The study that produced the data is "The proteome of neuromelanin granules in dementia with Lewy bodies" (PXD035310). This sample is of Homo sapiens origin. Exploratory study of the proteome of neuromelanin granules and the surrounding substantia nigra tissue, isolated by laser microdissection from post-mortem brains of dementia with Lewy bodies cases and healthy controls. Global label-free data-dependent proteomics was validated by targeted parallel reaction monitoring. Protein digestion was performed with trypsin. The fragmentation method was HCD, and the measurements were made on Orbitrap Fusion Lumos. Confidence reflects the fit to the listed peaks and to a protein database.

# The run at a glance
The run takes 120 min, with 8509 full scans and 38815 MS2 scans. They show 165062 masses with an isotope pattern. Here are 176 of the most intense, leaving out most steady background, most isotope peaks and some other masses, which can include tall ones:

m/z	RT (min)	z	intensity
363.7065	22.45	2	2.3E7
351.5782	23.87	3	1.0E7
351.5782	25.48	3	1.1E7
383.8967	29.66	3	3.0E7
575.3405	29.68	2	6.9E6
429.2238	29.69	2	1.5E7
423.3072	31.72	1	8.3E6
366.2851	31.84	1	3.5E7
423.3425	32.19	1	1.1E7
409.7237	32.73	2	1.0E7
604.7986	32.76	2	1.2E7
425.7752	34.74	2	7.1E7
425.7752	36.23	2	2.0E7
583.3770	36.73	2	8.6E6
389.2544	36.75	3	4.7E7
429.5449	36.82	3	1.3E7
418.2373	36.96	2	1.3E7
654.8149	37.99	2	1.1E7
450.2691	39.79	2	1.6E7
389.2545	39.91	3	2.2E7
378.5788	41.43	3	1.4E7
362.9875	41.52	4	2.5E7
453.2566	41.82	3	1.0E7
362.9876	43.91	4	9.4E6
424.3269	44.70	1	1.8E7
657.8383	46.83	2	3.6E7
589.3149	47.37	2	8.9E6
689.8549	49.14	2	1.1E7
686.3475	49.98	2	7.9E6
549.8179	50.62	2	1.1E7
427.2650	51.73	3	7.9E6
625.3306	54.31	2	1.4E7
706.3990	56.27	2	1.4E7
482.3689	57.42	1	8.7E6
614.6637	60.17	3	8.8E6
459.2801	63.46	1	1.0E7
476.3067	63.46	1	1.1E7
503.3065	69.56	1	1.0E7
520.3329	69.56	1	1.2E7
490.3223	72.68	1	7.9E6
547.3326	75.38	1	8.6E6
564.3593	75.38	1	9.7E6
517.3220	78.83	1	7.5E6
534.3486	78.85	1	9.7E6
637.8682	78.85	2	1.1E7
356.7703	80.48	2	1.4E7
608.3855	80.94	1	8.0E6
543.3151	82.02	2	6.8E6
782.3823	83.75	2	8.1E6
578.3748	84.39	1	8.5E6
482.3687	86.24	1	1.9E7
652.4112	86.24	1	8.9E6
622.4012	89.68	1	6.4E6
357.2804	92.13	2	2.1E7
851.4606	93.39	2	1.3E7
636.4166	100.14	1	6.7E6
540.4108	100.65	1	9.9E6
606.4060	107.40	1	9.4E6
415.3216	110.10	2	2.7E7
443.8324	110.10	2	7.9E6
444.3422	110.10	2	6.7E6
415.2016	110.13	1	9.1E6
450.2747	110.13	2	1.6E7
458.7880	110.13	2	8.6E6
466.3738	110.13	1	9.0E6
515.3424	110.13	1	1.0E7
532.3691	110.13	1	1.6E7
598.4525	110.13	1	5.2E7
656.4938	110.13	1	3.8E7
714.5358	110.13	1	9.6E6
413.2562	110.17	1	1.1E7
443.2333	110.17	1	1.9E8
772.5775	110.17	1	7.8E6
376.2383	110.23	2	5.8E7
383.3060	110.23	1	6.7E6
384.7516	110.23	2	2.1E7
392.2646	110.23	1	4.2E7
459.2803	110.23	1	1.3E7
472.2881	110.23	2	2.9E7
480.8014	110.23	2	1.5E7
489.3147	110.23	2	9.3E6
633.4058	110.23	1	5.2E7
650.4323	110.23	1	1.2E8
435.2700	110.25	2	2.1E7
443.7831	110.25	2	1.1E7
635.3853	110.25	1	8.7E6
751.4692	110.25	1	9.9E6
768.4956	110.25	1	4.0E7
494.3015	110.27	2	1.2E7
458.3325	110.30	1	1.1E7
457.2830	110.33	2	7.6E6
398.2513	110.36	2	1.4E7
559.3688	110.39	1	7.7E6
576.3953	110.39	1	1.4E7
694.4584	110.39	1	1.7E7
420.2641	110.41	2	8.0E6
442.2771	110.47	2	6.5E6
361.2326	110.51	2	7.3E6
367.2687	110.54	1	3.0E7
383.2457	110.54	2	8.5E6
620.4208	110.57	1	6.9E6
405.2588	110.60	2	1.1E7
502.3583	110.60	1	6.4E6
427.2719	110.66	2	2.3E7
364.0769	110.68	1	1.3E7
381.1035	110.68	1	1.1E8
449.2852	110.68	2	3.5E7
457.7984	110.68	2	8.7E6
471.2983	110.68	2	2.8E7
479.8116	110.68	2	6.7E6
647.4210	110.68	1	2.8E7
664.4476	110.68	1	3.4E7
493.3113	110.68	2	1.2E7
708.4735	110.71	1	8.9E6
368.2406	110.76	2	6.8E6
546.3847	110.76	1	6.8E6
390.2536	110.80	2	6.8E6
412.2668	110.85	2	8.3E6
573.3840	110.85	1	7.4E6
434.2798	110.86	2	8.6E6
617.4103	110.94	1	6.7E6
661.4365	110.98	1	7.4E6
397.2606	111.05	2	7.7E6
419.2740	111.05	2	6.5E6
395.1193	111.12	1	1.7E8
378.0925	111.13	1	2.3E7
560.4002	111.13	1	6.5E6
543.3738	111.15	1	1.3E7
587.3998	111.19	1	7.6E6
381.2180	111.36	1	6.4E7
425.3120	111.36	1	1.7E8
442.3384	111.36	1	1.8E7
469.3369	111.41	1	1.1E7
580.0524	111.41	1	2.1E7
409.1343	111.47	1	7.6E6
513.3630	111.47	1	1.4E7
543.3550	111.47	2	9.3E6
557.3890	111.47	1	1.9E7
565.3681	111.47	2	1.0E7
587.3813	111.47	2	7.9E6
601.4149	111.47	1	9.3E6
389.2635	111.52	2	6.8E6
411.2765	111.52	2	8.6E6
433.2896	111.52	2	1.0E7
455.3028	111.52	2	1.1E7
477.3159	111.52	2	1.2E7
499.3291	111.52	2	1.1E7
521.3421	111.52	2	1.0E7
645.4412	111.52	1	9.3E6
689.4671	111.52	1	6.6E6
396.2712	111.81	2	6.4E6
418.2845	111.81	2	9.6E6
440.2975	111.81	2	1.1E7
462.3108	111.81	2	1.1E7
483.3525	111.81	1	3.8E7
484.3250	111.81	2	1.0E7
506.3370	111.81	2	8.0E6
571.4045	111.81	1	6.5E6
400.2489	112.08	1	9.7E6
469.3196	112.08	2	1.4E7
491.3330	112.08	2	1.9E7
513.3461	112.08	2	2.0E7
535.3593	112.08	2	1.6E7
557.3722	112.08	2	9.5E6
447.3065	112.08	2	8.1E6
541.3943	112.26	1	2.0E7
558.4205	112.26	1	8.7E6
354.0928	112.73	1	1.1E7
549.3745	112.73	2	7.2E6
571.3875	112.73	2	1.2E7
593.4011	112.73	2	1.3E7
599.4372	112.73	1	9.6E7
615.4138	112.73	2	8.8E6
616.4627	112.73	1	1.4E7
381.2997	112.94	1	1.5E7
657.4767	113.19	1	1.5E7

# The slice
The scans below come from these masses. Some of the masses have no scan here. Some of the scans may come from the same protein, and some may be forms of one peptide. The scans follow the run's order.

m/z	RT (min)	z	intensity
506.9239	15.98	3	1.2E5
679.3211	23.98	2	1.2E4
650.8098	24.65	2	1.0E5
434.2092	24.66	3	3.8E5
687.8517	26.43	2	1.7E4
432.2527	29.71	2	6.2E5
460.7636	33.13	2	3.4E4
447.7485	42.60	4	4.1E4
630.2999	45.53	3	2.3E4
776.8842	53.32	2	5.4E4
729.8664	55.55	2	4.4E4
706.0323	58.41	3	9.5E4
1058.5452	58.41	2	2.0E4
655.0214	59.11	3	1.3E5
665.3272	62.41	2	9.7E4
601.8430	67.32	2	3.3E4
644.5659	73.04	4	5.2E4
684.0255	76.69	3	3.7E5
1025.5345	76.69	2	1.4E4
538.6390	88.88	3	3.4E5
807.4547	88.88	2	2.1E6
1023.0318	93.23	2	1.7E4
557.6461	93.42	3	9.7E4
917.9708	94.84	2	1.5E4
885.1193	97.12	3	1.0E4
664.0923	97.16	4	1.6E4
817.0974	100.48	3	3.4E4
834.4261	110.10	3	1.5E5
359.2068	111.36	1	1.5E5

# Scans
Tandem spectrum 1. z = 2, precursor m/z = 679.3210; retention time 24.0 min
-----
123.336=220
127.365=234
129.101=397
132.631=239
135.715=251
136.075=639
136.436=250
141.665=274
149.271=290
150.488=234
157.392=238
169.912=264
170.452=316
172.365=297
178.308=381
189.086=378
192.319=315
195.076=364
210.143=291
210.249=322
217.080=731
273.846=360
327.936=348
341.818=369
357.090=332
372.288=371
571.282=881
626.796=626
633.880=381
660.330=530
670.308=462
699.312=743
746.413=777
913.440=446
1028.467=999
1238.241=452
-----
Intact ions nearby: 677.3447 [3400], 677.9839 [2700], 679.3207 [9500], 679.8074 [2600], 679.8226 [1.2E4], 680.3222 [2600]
Call: SELDTIDSQH(cam)R (0.30); SELDTID(cam)SQHR (0.10)
Protein: Excitatory amino acid transporter 2 (SLC1A2, P43004), if the peptide is right
Annotated peaks, assuming the first: 699.312 [y5]; 913.440 [y7]; 1028.467 [y8]; 571.282 [y9²⁺]; 217.080 [b2]; 626.796 [y10-H2O²⁺]; 189.086 [a2]; 670.308 [p-H2O²⁺]

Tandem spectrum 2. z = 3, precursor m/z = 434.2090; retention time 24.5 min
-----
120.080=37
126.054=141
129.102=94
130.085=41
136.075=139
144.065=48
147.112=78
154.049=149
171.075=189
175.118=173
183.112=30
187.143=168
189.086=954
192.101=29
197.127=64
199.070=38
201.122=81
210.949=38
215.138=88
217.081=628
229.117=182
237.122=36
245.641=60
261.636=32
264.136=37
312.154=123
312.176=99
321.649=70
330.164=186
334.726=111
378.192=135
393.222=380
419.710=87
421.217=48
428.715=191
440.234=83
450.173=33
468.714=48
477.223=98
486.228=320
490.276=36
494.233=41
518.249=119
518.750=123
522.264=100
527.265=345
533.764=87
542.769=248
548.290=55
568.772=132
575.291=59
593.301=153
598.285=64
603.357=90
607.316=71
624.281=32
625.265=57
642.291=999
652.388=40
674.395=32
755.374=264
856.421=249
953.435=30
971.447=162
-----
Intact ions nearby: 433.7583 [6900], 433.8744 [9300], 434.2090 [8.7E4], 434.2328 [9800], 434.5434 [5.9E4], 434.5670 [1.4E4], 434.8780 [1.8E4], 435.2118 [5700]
Call: SELDTIDSQHR (0.99)
Protein: Excitatory amino acid transporter 2 (SLC1A2, P43004)
Annotated peaks: 175.118 [y1]; 312.176 [y2]; 440.234 [y3]; 527.265 [y4]; 264.136 [y4²⁺]; 642.291 [y5]; 321.649 [y5²⁺]; 755.374 [y6]; 378.192 [y6²⁺]; 856.421 [y7]; 428.715 [y7²⁺]; 971.447 [y8]; 486.228 [y8²⁺]; 542.769 [y9²⁺]; 217.081 [b2]; 330.164 [b3]; 624.281 [y5-H2O]; 625.265 [y5-NH3]; 419.710 [y7-H2O²⁺]; 953.435 [y8-H2O]; 477.223 [y8-H2O²⁺]; 533.764 [y9-H2O²⁺]; 598.285 [y10-H2O²⁺]; 199.070 [b2-H2O]; 312.154 [b3-H2O]; 189.086 [a2]; 187.143 [internal TI-CO]; 197.127 [internal TI-H2O]; 201.122 [internal LD-CO]; 215.138 [internal TI]; 229.117 [internal LD]

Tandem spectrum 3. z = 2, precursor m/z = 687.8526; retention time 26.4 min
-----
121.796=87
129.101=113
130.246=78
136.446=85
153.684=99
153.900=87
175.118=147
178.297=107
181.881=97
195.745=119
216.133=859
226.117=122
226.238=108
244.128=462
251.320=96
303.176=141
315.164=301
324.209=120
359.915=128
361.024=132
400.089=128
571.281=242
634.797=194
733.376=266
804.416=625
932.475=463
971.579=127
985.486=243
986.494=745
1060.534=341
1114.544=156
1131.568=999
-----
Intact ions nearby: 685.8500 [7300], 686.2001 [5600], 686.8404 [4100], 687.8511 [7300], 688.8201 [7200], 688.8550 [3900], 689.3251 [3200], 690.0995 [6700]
Call: (cam)-SVAQQASLTEQR (0.60)
Protein: Rap1 GTPase-GDP dissociation stimulator 1 (RAP1GDS1, P52306), if the peptide is right
Annotated peaks: 175.118 [y1]; 303.176 [y2]; 733.376 [y6]; 804.416 [y7]; 932.475 [y8]; 1060.534 [y9]; 1131.568 [y10]; 244.128 [b2]; 315.164 [b3]; 571.281 [b5]; 1114.544 [y10-NH3]; 226.117 [b2-H2O]; 216.133 [a2]

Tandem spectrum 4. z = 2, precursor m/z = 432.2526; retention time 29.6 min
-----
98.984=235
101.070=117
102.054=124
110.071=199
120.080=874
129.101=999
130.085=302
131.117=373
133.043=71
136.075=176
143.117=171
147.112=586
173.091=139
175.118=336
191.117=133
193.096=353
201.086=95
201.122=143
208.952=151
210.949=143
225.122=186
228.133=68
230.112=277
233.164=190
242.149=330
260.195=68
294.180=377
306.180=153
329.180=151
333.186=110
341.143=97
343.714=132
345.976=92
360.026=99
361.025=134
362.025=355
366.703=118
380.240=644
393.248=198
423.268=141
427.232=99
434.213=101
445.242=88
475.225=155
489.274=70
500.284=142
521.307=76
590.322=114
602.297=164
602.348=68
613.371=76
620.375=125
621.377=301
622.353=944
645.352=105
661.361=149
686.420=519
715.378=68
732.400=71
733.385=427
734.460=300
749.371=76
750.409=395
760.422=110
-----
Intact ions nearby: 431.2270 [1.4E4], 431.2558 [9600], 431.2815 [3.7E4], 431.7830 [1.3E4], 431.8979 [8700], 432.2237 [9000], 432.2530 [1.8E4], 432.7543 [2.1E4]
Call: LQTQVFK (0.99)
Protein: Small ribosomal subunit protein uS4 (RPS9, P46781)
Annotated peaks: 147.112 [y1]; 294.180 [y2]; 393.248 [y3]; 521.307 [y4]; 622.353 [y5]; 750.409 [y6]; 242.149 [b2]; 129.101 [y1-H2O]; 130.085 [y1-NH3]; 732.400 [y6-H2O]; 733.385 [y6-NH3]; 366.703 [y6-H2O²⁺]; 225.122 [b2-NH3]; 329.180 [internal TQV]; 101.070 [imm Q]; 120.080 [imm F]

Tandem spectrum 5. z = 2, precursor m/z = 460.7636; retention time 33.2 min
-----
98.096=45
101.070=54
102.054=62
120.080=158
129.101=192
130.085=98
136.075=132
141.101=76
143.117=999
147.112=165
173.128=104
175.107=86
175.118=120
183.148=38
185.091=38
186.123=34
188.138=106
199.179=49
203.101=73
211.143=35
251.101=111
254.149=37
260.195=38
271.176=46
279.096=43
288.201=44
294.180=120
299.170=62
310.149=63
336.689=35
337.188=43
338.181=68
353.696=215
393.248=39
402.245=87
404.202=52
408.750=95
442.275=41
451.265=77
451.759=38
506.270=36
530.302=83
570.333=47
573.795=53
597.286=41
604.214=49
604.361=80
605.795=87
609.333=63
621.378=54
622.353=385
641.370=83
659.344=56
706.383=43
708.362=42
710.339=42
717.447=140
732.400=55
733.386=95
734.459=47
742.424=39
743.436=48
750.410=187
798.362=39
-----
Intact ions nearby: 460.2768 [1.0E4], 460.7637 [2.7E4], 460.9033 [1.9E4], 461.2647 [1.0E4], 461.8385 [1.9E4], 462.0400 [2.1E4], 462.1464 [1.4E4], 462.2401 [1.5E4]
Relative to scan 4, the neutral mass is about 57.02 Da heavier. Recurring here: that scan's y1, y2, y3, y5 and y6. Shifted by that mass: scan 4's b2 to 299.170.
Call: (cam)-LQTQVFK (0.85)
Protein: Small ribosomal subunit protein uS4 (RPS9, P46781)
Annotated peaks: 147.112 [y1]; 294.180 [y2]; 393.248 [y3]; 622.353 [y5]; 750.410 [y6]; 299.170 [b2]; 129.101 [y1-H2O]; 130.085 [y1-NH3]; 732.400 [y6-H2O]; 733.386 [y6-NH3]; 609.333 [b5-H2O]; 143.117 [a1]; 271.176 [a2]; 451.759 [p-H2O²⁺]; 101.070 [imm Q]; 120.080 [imm F]

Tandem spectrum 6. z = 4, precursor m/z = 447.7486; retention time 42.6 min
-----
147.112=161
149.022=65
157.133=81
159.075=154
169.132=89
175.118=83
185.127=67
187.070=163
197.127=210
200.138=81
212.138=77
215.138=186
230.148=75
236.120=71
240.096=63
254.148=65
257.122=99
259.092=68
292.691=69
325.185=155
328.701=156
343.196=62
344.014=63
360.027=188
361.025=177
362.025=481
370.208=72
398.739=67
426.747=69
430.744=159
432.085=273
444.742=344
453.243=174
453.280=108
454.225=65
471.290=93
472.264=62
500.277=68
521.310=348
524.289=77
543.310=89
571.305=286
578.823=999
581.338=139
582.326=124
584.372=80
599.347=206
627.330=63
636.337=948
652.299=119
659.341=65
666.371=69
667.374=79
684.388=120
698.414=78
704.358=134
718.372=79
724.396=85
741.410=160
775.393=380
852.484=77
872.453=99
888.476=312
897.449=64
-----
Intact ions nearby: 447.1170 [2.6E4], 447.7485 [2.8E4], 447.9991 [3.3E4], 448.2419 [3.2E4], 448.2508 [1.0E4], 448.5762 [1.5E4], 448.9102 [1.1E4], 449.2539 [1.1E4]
Call: no peptide assigned

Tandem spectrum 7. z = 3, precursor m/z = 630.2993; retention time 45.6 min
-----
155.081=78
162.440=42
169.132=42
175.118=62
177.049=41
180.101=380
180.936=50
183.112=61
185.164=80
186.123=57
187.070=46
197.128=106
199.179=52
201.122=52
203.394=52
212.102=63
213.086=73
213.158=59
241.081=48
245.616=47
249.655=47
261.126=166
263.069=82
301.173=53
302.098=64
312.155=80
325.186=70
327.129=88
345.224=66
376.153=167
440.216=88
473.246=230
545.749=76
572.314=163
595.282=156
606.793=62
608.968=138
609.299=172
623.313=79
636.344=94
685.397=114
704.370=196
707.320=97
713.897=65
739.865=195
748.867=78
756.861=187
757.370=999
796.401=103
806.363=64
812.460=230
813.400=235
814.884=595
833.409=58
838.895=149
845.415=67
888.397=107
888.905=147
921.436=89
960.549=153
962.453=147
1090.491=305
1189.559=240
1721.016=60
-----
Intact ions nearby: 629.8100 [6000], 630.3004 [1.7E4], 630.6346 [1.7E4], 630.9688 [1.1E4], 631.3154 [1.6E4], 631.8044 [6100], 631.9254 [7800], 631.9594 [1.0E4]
Call: IM(ox)DPNIVGSEH(cam)YDVAR (0.60); IM(ox)DPNIVGSE(cam)HYDVAR (0.15)
Protein: ATP synthase F(1) complex subunit beta, mitochondrial (ATP5F1B, P06576), if the peptide is right
Annotated peaks, assuming the first: 175.118 [y1]; 345.224 [y3]; 623.313 [y5]; 1090.491 [y9]; 545.749 [y9²⁺]; 1189.559 [y10]; 595.282 [y10²⁺]; 757.370 [y13²⁺]; 814.884 [y14²⁺]; 888.397 [y15²⁺]; 261.126 [b2]; 376.153 [b3]; 197.128 [b2-CH4SO]; 312.155 [b3-CH4SO]; 608.968 [p-CH4SO³⁺]; 325.186 [internal PNI]; 327.129 [internal DPN]; 440.216 [internal DPNI]; 609.299 [p-CH4SO³⁺ M+1]; 888.905 [y15²⁺ M+1]

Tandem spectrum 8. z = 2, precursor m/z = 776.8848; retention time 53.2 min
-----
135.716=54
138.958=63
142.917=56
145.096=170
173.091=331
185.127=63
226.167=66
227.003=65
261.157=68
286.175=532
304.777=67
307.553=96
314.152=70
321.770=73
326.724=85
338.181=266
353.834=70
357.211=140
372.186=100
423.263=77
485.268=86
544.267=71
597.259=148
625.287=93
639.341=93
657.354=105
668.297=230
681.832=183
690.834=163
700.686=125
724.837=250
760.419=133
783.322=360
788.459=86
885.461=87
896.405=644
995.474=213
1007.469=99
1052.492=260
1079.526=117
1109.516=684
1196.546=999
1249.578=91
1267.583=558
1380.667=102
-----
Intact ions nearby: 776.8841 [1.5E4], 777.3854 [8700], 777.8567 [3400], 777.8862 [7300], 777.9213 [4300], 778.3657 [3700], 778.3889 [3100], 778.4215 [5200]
Call: TALASGGVLDASGDYR (0.99)
Protein: Beta-1,4-glucuronyltransferase 1 (B4GAT1, O43505)
Annotated peaks: 338.181 [y2]; 597.259 [y5]; 668.297 [y6]; 783.322 [y7]; 896.405 [y8]; 995.474 [y9]; 1052.492 [y10]; 1109.516 [y11]; 1196.546 [y12]; 1267.583 [y13]; 1380.667 [y14]; 690.834 [y14²⁺]; 173.091 [b2]; 286.175 [b3]; 357.211 [b4]; 657.354 [b8]; 885.461 [b10]; 1249.578 [y13-H2O]; 625.287 [y13-H2O²⁺]; 681.832 [y14-H2O²⁺]; 639.341 [b8-H2O]; 145.096 [a2]; 185.127 [internal AL]

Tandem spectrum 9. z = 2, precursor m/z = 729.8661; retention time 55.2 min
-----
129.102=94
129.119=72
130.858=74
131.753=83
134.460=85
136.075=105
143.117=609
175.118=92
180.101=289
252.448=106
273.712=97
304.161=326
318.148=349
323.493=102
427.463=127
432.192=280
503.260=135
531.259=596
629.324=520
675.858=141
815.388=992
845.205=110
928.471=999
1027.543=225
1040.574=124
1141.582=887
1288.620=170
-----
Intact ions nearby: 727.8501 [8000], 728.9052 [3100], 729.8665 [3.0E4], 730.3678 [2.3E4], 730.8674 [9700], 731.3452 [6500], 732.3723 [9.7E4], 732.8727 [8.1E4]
Call: (cam)-IM(ox)NVIGEPIDER (0.85)
Protein: ATP synthase F(1) complex subunit beta, mitochondrial (ATP5F1B, P06576)
Annotated peaks: 175.118 [y1]; 304.161 [y2]; 629.324 [y5]; 815.388 [y7]; 928.471 [y8]; 1027.543 [y9]; 1141.582 [y10]; 1288.620 [y11]; 318.148 [b2]; 432.192 [b3]; 531.259 [b4]; 143.117 [a1]; 503.260 [a4]

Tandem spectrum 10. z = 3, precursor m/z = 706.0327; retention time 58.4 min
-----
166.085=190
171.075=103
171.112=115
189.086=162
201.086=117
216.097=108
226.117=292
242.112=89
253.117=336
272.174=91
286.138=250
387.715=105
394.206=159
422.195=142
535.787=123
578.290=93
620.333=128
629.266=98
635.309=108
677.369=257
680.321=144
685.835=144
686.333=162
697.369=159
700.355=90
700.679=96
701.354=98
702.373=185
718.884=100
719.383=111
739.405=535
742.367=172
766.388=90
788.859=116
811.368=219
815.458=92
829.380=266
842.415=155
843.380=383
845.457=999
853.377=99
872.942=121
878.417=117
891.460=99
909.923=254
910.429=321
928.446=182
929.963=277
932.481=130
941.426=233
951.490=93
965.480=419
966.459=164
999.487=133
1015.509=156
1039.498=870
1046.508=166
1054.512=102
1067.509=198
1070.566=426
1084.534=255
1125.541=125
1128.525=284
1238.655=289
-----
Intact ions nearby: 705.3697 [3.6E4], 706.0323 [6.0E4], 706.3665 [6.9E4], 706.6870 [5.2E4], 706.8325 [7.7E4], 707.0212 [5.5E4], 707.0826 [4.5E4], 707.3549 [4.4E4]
Call: RPPPASAPAPQPAPTPSVGSSF (0.90)
Protein: Synapsin-2 (SYN2, Q92777)
Annotated peaks: 166.085 [y1]; 253.117 [y2]; 680.321 [y7]; 878.417 [y9]; 1046.508 [y11]; 677.369 [b7]; 387.715 [b8²⁺]; 845.457 [b9]; 1070.566 [b11]; 535.787 [b11²⁺]; 1238.655 [b13]; 718.884 [b15²⁺]; 932.481 [b20²⁺]; 700.355 [p-NH3³⁺]; 286.138 [internal TPS]; 394.206 [internal PAPQ]; 719.383 [b15²⁺ M+1]

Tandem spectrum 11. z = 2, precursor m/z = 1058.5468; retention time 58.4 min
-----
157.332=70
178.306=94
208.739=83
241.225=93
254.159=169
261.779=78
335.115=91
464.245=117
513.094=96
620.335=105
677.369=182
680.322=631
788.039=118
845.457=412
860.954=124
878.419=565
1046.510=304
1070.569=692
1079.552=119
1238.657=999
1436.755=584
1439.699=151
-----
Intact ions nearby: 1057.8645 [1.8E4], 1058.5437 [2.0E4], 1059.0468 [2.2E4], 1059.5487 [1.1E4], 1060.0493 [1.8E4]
The same neutral mass as scan 10, at another charge and at about the same time. The peaks in common include scan 10's b7, b9, b11, b13, y7, y9 and y11.
Call: RPPPASAPAPQPAPTPSVGSSF (0.90)
Protein: Synapsin-2 (SYN2, Q92777)
Annotated peaks: 680.322 [y7]; 878.419 [y9]; 1046.510 [y11]; 1439.699 [y15]; 254.159 [b2]; 677.369 [b7]; 845.457 [b9]; 1070.569 [b11]; 1238.657 [b13]; 1436.755 [b15]; 464.245 [internal PAPTP]

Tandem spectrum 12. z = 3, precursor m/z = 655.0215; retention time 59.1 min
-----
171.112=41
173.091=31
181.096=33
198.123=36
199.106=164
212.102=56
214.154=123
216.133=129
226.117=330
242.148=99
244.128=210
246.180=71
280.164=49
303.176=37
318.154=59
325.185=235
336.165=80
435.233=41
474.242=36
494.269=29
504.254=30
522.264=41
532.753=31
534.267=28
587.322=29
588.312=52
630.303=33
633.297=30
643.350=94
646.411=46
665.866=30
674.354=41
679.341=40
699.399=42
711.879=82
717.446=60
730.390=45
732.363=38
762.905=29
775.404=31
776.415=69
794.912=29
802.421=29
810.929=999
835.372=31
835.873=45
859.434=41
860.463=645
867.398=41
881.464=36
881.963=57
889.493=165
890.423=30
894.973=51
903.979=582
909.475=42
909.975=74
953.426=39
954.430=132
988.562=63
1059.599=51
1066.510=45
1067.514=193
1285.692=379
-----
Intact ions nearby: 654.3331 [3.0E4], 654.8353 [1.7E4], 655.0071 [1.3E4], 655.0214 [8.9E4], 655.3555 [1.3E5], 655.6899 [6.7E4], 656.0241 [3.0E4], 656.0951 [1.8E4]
Call: (cam)-VSVPTHPEAVGDASLTVVK (0.85)
Protein: Versican core protein (VCAN, P13611)
Annotated peaks: 246.180 [y2]; 646.411 [y6]; 717.446 [y7]; 889.493 [y9]; 988.562 [y10]; 1059.599 [y11]; 1285.692 [y13]; 643.350 [y13²⁺]; 711.879 [y14²⁺]; 810.929 [y16²⁺]; 860.463 [y17²⁺]; 903.979 [y18²⁺]; 244.128 [b2]; 775.404 [b7]; 859.434 [b17²⁺]; 802.421 [y16-NH3²⁺]; 894.973 [y18-H2O²⁺]; 226.117 [b2-H2O]; 325.185 [b3-H2O]; 216.133 [a2]; 171.112 [internal AV]; 181.096 [internal PT-H2O]; 199.106 [internal PT]; 318.154 [internal PTH-H2O]; 336.165 [internal PTH]; 435.233 [internal VPTH]; 633.297 [internal PTHPEA]

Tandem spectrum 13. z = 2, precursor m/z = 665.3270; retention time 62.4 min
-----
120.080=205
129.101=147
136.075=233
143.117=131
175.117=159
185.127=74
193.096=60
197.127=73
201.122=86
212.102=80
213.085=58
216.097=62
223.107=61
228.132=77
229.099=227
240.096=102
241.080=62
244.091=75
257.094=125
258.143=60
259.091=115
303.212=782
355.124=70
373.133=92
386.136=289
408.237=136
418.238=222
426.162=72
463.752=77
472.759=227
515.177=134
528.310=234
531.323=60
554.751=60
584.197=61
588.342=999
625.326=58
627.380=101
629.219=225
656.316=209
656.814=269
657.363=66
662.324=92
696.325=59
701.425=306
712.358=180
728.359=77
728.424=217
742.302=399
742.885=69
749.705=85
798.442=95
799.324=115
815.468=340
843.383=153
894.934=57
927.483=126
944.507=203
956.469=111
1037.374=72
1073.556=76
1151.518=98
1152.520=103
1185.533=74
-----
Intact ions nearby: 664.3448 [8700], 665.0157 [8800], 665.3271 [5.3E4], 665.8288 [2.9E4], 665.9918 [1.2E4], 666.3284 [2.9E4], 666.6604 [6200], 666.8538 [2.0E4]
Call: C(pyrocam)LEENLGIDKR (0.75)
Protein: Excitatory amino acid transporter 2 (SLC1A2, P43004), if the peptide is right
Annotated peaks: 175.117 [y1]; 303.212 [y2]; 418.238 [y3]; 531.323 [y4]; 588.342 [y5]; 701.425 [y6]; 815.468 [y7]; 408.237 [y7²⁺]; 944.507 [y8]; 472.759 [y8²⁺]; 1073.556 [y9]; 257.094 [b2]; 386.136 [b3]; 515.177 [b4]; 629.219 [b5]; 742.302 [b6]; 799.324 [b7]; 798.442 [y7-NH3]; 927.483 [y8-NH3]; 463.752 [y8-H2O²⁺]; 229.099 [a2]; 656.316 [p-H2O²⁺]; 656.814 [p-NH3²⁺]; 216.097 [internal EN-CO]; 228.132 [internal NL]; 241.080 [internal EE-H2O]; 244.091 [internal EN]; 259.091 [internal EE]; 355.124 [internal EEN-H2O]; 373.133 [internal EEN]

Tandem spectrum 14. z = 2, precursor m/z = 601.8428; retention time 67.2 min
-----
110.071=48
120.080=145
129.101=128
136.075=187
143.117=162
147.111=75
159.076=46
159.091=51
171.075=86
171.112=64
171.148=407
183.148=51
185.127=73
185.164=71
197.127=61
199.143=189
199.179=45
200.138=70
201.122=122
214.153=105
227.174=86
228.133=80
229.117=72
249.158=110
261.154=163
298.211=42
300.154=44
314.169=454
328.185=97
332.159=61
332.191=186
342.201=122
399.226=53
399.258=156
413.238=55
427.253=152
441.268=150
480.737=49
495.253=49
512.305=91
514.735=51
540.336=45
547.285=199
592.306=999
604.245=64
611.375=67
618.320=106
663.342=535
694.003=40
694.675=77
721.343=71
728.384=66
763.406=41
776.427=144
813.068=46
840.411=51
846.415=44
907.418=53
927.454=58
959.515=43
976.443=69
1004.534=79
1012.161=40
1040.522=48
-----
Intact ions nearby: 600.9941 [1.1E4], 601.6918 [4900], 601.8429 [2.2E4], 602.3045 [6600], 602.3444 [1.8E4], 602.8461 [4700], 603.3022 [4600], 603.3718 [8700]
Call: VVDLLAPYAKGG (0.99)
Protein: ATP synthase F(1) complex subunit beta, mitochondrial (ATP5F1B, P06576)
Annotated peaks: 261.154 [y3]; 332.191 [y4]; 495.253 [y5]; 592.306 [y6]; 663.342 [y7]; 776.427 [y8]; 1004.534 [y10]; 199.143 [b2]; 314.169 [b3]; 427.253 [b4]; 540.336 [b5]; 611.375 [b6]; 171.148 [a2]; 399.258 [a4]; 185.127 [internal LA]; 199.179 [internal LL-CO]; 200.138 [internal AK]; 201.122 [internal DL-CO]; 227.174 [internal LL]; 229.117 [internal DL]; 298.211 [internal LLA]; 328.185 [internal VDL]; 332.159 [internal APY]; 342.201 [internal DLL]; 413.238 [internal DLLA]; 441.268 [internal VDLL]; 136.075 [imm Y]

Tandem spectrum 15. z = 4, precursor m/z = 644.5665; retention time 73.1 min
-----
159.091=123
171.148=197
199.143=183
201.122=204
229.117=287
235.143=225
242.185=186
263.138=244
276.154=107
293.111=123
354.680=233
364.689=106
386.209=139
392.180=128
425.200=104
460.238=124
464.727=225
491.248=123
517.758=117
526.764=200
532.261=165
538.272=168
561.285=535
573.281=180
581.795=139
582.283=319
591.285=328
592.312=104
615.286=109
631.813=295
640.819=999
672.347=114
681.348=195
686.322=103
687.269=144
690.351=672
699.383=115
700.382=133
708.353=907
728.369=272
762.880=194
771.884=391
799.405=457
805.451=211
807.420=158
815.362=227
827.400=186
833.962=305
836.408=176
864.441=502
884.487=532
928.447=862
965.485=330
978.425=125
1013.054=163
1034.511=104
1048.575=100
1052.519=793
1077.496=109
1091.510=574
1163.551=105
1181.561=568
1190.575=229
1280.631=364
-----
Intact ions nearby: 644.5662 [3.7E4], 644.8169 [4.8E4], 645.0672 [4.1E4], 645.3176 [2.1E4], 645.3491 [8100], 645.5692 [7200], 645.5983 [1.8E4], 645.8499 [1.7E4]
Call: IKWGDAGAEYVVESTGVFTTM(cam)EK (0.20); IKWGDAGAEYVVE(cam)STGVFTTMEK (0.10)
Protein: Glyceraldehyde-3-phosphate dehydrogenase (GAPDH, P04406), if the peptide is right
Annotated peaks, assuming the first: 276.154 [y2]; 242.185 [b2]; 728.369 [b7]; 364.689 [b7²⁺]; 799.405 [b8]; 928.447 [b9]; 464.727 [b9²⁺]; 1091.510 [b10]; 1190.575 [b11]; 392.180 [internal EYV]; 491.248 [internal EYVV]; 159.091 [imm W]

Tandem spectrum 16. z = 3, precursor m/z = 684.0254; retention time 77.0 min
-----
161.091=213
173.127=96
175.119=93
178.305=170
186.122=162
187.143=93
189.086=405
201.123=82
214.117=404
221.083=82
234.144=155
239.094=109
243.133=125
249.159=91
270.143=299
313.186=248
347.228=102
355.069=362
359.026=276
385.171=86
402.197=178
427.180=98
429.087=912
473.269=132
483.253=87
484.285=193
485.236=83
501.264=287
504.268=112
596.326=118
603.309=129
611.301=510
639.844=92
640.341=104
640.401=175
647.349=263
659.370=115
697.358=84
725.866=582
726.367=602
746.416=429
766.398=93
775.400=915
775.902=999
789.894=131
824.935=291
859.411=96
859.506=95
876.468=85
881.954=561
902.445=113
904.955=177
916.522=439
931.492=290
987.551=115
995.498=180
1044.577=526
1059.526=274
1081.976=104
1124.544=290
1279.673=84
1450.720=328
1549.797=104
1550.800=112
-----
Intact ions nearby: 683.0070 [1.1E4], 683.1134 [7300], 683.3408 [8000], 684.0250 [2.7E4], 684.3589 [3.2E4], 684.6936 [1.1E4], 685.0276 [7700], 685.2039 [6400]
Call: TSVNVVGDSFGAGIVYHLSK (0.99)
Protein: Excitatory amino acid transporter 2 (SLC1A2, P43004)
Annotated peaks: 234.144 [y2]; 347.228 [y3]; 484.285 [y4]; 647.349 [y5]; 746.416 [y6]; 859.506 [y7]; 916.522 [y8]; 987.551 [y9]; 1044.577 [y10]; 596.326 [y11²⁺]; 639.844 [y12²⁺]; 697.358 [y13²⁺]; 1450.720 [y14]; 725.866 [y14²⁺]; 1549.797 [y15]; 775.400 [y15²⁺]; 824.935 [y16²⁺]; 881.954 [y17²⁺]; 931.492 [y18²⁺]; 189.086 [b2]; 402.197 [b4]; 501.264 [b5]; 859.411 [b9]; 766.398 [y15-H2O²⁺]; 270.143 [b3-H2O]; 385.171 [b4-NH3]; 483.253 [b5-H2O]; 161.091 [a2]; 473.269 [a5]; 173.127 [internal LS-CO]; 186.122 [internal VN-CO]; 201.123 [internal LS]; 214.117 [internal VN]; 313.186 [internal VNV]; 640.341 [y12²⁺ M+1]; 726.367 [y14²⁺ M+1]; 775.902 [y15²⁺ M+1]; 1550.800 [y15 M+1]

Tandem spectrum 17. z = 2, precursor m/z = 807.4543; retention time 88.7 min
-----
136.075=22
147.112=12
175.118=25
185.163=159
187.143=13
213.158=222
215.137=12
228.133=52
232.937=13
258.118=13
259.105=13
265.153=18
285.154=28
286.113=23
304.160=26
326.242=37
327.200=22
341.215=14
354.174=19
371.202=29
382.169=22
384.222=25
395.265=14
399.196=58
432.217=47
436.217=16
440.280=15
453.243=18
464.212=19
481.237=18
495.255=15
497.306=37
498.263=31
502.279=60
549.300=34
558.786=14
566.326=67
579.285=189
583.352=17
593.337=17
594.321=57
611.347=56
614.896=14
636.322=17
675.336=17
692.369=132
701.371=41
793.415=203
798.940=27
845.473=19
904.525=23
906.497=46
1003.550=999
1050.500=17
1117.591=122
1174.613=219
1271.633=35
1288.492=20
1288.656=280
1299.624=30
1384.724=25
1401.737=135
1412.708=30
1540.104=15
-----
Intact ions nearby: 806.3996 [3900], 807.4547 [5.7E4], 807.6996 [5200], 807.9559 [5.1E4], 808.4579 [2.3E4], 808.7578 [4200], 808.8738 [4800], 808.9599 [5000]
Call: LVINGNPITIFQER (0.99)
Protein: Glyceraldehyde-3-phosphate dehydrogenase (GAPDH, P04406)
Annotated peaks: 175.118 [y1]; 304.160 [y2]; 432.217 [y3]; 579.285 [y4]; 692.369 [y5]; 793.415 [y6]; 906.497 [y7]; 1003.550 [y8]; 502.279 [y8²⁺]; 1117.591 [y9]; 1174.613 [y10]; 1288.656 [y11]; 1401.737 [y12]; 701.371 [y12²⁺]; 213.158 [b2]; 326.242 [b3]; 440.280 [b4]; 497.306 [b5]; 611.347 [b6]; 675.336 [y5-NH3]; 1271.633 [y11-NH3]; 636.322 [y11-NH3²⁺]; 1384.724 [y12-NH3]; 593.337 [b6-H2O]; 594.321 [b6-NH3]; 904.525 [b9-H2O]; 185.163 [a2]; 583.352 [a6]; 798.940 [p-NH3²⁺]; 187.143 [internal IT-CO]; 215.137 [internal IT]; 228.133 [internal IN]; 285.154 [internal ING]; 286.113 [internal NGN]; 327.200 [internal VIN]; 384.222 [internal VING]; 399.196 [internal INGN]

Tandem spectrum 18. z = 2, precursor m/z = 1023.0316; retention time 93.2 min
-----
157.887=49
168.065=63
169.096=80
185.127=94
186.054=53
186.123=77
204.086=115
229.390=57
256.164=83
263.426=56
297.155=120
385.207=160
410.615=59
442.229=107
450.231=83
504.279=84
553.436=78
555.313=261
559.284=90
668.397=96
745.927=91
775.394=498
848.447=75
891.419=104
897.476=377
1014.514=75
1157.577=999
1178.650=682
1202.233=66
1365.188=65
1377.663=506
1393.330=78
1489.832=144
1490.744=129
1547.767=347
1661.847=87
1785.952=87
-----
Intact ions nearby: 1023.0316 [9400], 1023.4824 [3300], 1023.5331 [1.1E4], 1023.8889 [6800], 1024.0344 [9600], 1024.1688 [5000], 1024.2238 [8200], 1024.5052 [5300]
Call: none found

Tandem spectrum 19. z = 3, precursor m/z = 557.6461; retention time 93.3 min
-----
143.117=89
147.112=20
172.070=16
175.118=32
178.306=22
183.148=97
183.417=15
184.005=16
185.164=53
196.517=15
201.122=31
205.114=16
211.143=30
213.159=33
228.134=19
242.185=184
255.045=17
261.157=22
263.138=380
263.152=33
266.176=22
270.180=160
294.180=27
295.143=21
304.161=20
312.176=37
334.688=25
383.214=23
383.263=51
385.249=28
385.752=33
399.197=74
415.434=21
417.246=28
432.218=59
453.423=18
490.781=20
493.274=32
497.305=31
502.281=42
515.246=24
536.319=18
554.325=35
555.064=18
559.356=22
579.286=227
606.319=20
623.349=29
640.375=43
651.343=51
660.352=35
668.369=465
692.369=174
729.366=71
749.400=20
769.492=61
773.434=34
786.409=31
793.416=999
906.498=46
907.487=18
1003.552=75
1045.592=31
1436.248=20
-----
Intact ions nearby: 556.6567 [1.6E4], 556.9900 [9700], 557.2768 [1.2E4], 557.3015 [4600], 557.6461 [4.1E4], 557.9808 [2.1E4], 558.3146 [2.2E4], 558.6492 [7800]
Relative to scan 17, the neutral mass is about 57.02 Da heavier. Recurring here: scan 17's y2, y3, y4, y5, y6, y7, y8 and y8²⁺. Shifted by that mass: that scan's b2 to 270.180, b3 to 383.263, b4 to 497.305, b5 to 554.325, b6 to 668.369.
Call: (cam)-LVINGNPITIFQER (0.70)
Protein: Glyceraldehyde-3-phosphate dehydrogenase (GAPDH, P04406), if the peptide is right
Annotated peaks: 175.118 [y1]; 304.161 [y2]; 432.218 [y3]; 579.286 [y4]; 692.369 [y5]; 793.416 [y6]; 906.498 [y7]; 1003.552 [y8]; 502.281 [y8²⁺]; 270.180 [b2]; 383.263 [b3]; 497.305 [b4]; 554.325 [b5]; 668.369 [b6]; 493.274 [y8-H2O²⁺]; 536.319 [b5-H2O]; 651.343 [b6-NH3]; 143.117 [a1]; 242.185 [a2]; 640.375 [a6]; 172.070 [internal NG]; 183.148 [internal PI-CO]; 185.164 [internal VI-CO]; 211.143 [internal PI]; 213.159 [internal VI]; 228.134 [internal IN]; 261.157 [internal IF]; 399.197 [internal INGN]

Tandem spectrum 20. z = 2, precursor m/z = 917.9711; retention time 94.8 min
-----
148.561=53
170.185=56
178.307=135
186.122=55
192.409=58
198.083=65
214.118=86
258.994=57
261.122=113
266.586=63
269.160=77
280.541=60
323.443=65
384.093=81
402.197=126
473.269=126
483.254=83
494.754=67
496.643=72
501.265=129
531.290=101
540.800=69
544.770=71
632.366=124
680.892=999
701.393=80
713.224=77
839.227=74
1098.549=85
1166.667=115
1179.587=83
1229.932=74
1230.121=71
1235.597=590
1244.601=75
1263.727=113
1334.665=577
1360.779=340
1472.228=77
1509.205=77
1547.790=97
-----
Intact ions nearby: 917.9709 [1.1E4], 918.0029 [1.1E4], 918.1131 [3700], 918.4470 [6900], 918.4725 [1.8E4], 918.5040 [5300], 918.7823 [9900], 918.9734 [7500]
Relative to scan 16, the neutral mass is about 215.13 Da lighter. Recurring here: that scan's b4 and b5. Moved by the same mass: that scan's y4 to 269.160 (y2 here), y6 to 531.290 (y4 here), y8 to 701.393 (y6 here), y14 to 1235.597 (y12 here), y15 to 1334.665 (y13 here).
Call: TSVNVVGDSFGAGIVYHL (0.90)
Protein: Excitatory amino acid transporter 2 (SLC1A2, P43004)
Annotated peaks: 269.160 [y2]; 531.290 [y4]; 701.393 [y6]; 1235.597 [y12]; 1334.665 [y13]; 1547.790 [y15]; 402.197 [b4]; 501.265 [b5]; 483.254 [b5-H2O]; 473.269 [a5]

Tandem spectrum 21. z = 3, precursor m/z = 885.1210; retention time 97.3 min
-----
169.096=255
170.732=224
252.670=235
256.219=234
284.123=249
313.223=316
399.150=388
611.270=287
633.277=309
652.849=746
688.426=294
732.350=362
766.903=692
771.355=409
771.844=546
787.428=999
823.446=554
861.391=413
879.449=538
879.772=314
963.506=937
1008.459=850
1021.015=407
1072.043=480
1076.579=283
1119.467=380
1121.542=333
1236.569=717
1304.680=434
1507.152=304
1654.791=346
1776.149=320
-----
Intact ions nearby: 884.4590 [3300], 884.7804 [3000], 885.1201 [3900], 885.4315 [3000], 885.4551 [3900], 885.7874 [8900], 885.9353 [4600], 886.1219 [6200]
Call: TSDHRPVVALIDIDIFEVEAEER (0.90)
Protein: Synaptojanin-1 (SYNJ1, O43426)
Annotated peaks: 633.277 [y5]; 732.350 [y6]; 861.391 [y7]; 1008.459 [y8]; 1121.542 [y9]; 1236.569 [y10]; 1076.579 [b10]; 1304.680 [b12]; 652.849 [b12²⁺]; 766.903 [b14²⁺]; 823.446 [b15²⁺]; 879.449 [p-NH3³⁺]

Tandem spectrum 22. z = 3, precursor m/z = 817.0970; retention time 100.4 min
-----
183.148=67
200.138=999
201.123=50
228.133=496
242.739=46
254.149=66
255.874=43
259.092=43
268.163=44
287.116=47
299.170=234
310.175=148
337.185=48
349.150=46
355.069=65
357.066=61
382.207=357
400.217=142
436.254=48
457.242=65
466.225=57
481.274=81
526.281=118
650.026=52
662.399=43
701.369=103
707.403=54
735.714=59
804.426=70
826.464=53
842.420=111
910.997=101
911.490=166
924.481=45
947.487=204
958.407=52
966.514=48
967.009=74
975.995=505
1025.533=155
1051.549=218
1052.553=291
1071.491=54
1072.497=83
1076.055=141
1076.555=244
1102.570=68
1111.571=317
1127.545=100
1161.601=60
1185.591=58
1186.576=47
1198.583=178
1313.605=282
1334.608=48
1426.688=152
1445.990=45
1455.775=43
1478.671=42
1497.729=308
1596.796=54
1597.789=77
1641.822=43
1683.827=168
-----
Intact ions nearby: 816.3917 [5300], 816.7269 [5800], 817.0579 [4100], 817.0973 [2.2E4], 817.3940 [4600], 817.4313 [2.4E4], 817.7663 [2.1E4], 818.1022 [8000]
Call: (cam)-AVATVGPISVAIDAGHESFLFYK (0.70)
Protein: Procathepsin L (CTSL, P07711), if the peptide is right
Annotated peaks: 310.175 [y2]; 457.242 [y3]; 804.426 [y6]; 1127.545 [y9]; 1198.583 [y10]; 1313.605 [y11]; 1426.688 [y12]; 1497.729 [y13]; 1596.796 [y14]; 1683.827 [y15]; 842.420 [y15²⁺]; 947.487 [y17²⁺]; 975.995 [y18²⁺]; 1025.533 [y19²⁺]; 1076.055 [y20²⁺]; 1111.571 [y21²⁺]; 228.133 [b2]; 299.170 [b3]; 400.217 [b4]; 1102.570 [y21-H2O²⁺]; 382.207 [b4-H2O]; 481.274 [b5-H2O]; 200.138 [a2]; 201.123 [internal TV]; 254.149 [internal VGP]; 268.163 [internal GPI]; 1076.555 [y20²⁺ M+1]; 1597.789 [y14 M+1]

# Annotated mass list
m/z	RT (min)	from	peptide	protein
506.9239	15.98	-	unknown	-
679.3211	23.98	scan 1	SELDTIDSQH(cam)R (only a guess)	SLC1A2, if the peptide is right
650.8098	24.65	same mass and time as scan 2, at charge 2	SELDTIDSQHR	SLC1A2
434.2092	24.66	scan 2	SELDTIDSQHR	SLC1A2
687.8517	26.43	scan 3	(cam)-SVAQQASLTEQR (uncertain)	RAP1GDS1, if the peptide is right
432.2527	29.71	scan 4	LQTQVFK	RPS9
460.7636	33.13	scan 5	(cam)-LQTQVFK	RPS9
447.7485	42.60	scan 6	unknown	-
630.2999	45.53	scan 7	IM(ox)DPNIVGSEH(cam)YDVAR (uncertain)	ATP5F1B, if the peptide is right
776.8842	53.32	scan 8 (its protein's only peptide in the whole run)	TALASGGVLDASGDYR	B4GAT1 (rests on one peptide)
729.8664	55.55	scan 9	(cam)-IM(ox)NVIGEPIDER	ATP5F1B
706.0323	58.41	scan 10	RPPPASAPAPQPAPTPSVGSSF	SYN2
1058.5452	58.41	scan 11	RPPPASAPAPQPAPTPSVGSSF	SYN2
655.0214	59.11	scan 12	(cam)-VSVPTHPEAVGDASLTVVK	VCAN
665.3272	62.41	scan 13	C(pyrocam)LEENLGIDKR (uncertain)	SLC1A2, if the peptide is right
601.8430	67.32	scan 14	VVDLLAPYAKGG	ATP5F1B
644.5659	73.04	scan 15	IKWGDAGAEYVVESTGVFTTM(cam)EK (only a guess)	GAPDH, if the peptide is right
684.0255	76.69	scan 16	TSVNVVGDSFGAGIVYHLSK	SLC1A2
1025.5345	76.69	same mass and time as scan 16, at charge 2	TSVNVVGDSFGAGIVYHLSK	SLC1A2
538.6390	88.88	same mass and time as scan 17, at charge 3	LVINGNPITIFQER	GAPDH
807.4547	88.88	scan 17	LVINGNPITIFQER	GAPDH
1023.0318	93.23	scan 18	unknown	-
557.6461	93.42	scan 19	(cam)-LVINGNPITIFQER (uncertain)	GAPDH, if the peptide is right
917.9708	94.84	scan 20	TSVNVVGDSFGAGIVYHL	SLC1A2
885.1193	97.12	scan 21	TSDHRPVVALIDIDIFEVEAEER	SYNJ1
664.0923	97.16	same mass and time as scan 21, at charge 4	TSDHRPVVALIDIDIFEVEAEER	SYNJ1
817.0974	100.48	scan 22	(cam)-AVATVGPISVAIDAGHESFLFYK (uncertain)	CTSL, if the peptide is right
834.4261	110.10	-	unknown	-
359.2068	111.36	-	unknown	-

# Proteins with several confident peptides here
- Scans 2, 16 and 20: 3 peptides of Excitatory amino acid transporter 2 (SLC1A2, P43004). These scans cover residues 479-509 of its 574 residues. Scans 1 and 13 may belong here too.
- Scans 9 and 14: 2 peptides of ATP synthase F(1) complex subunit beta, mitochondrial (ATP5F1B, P06576). These scans cover residues 144-155 and 189-200 of its 529 residues. Scan 7 may belong here too.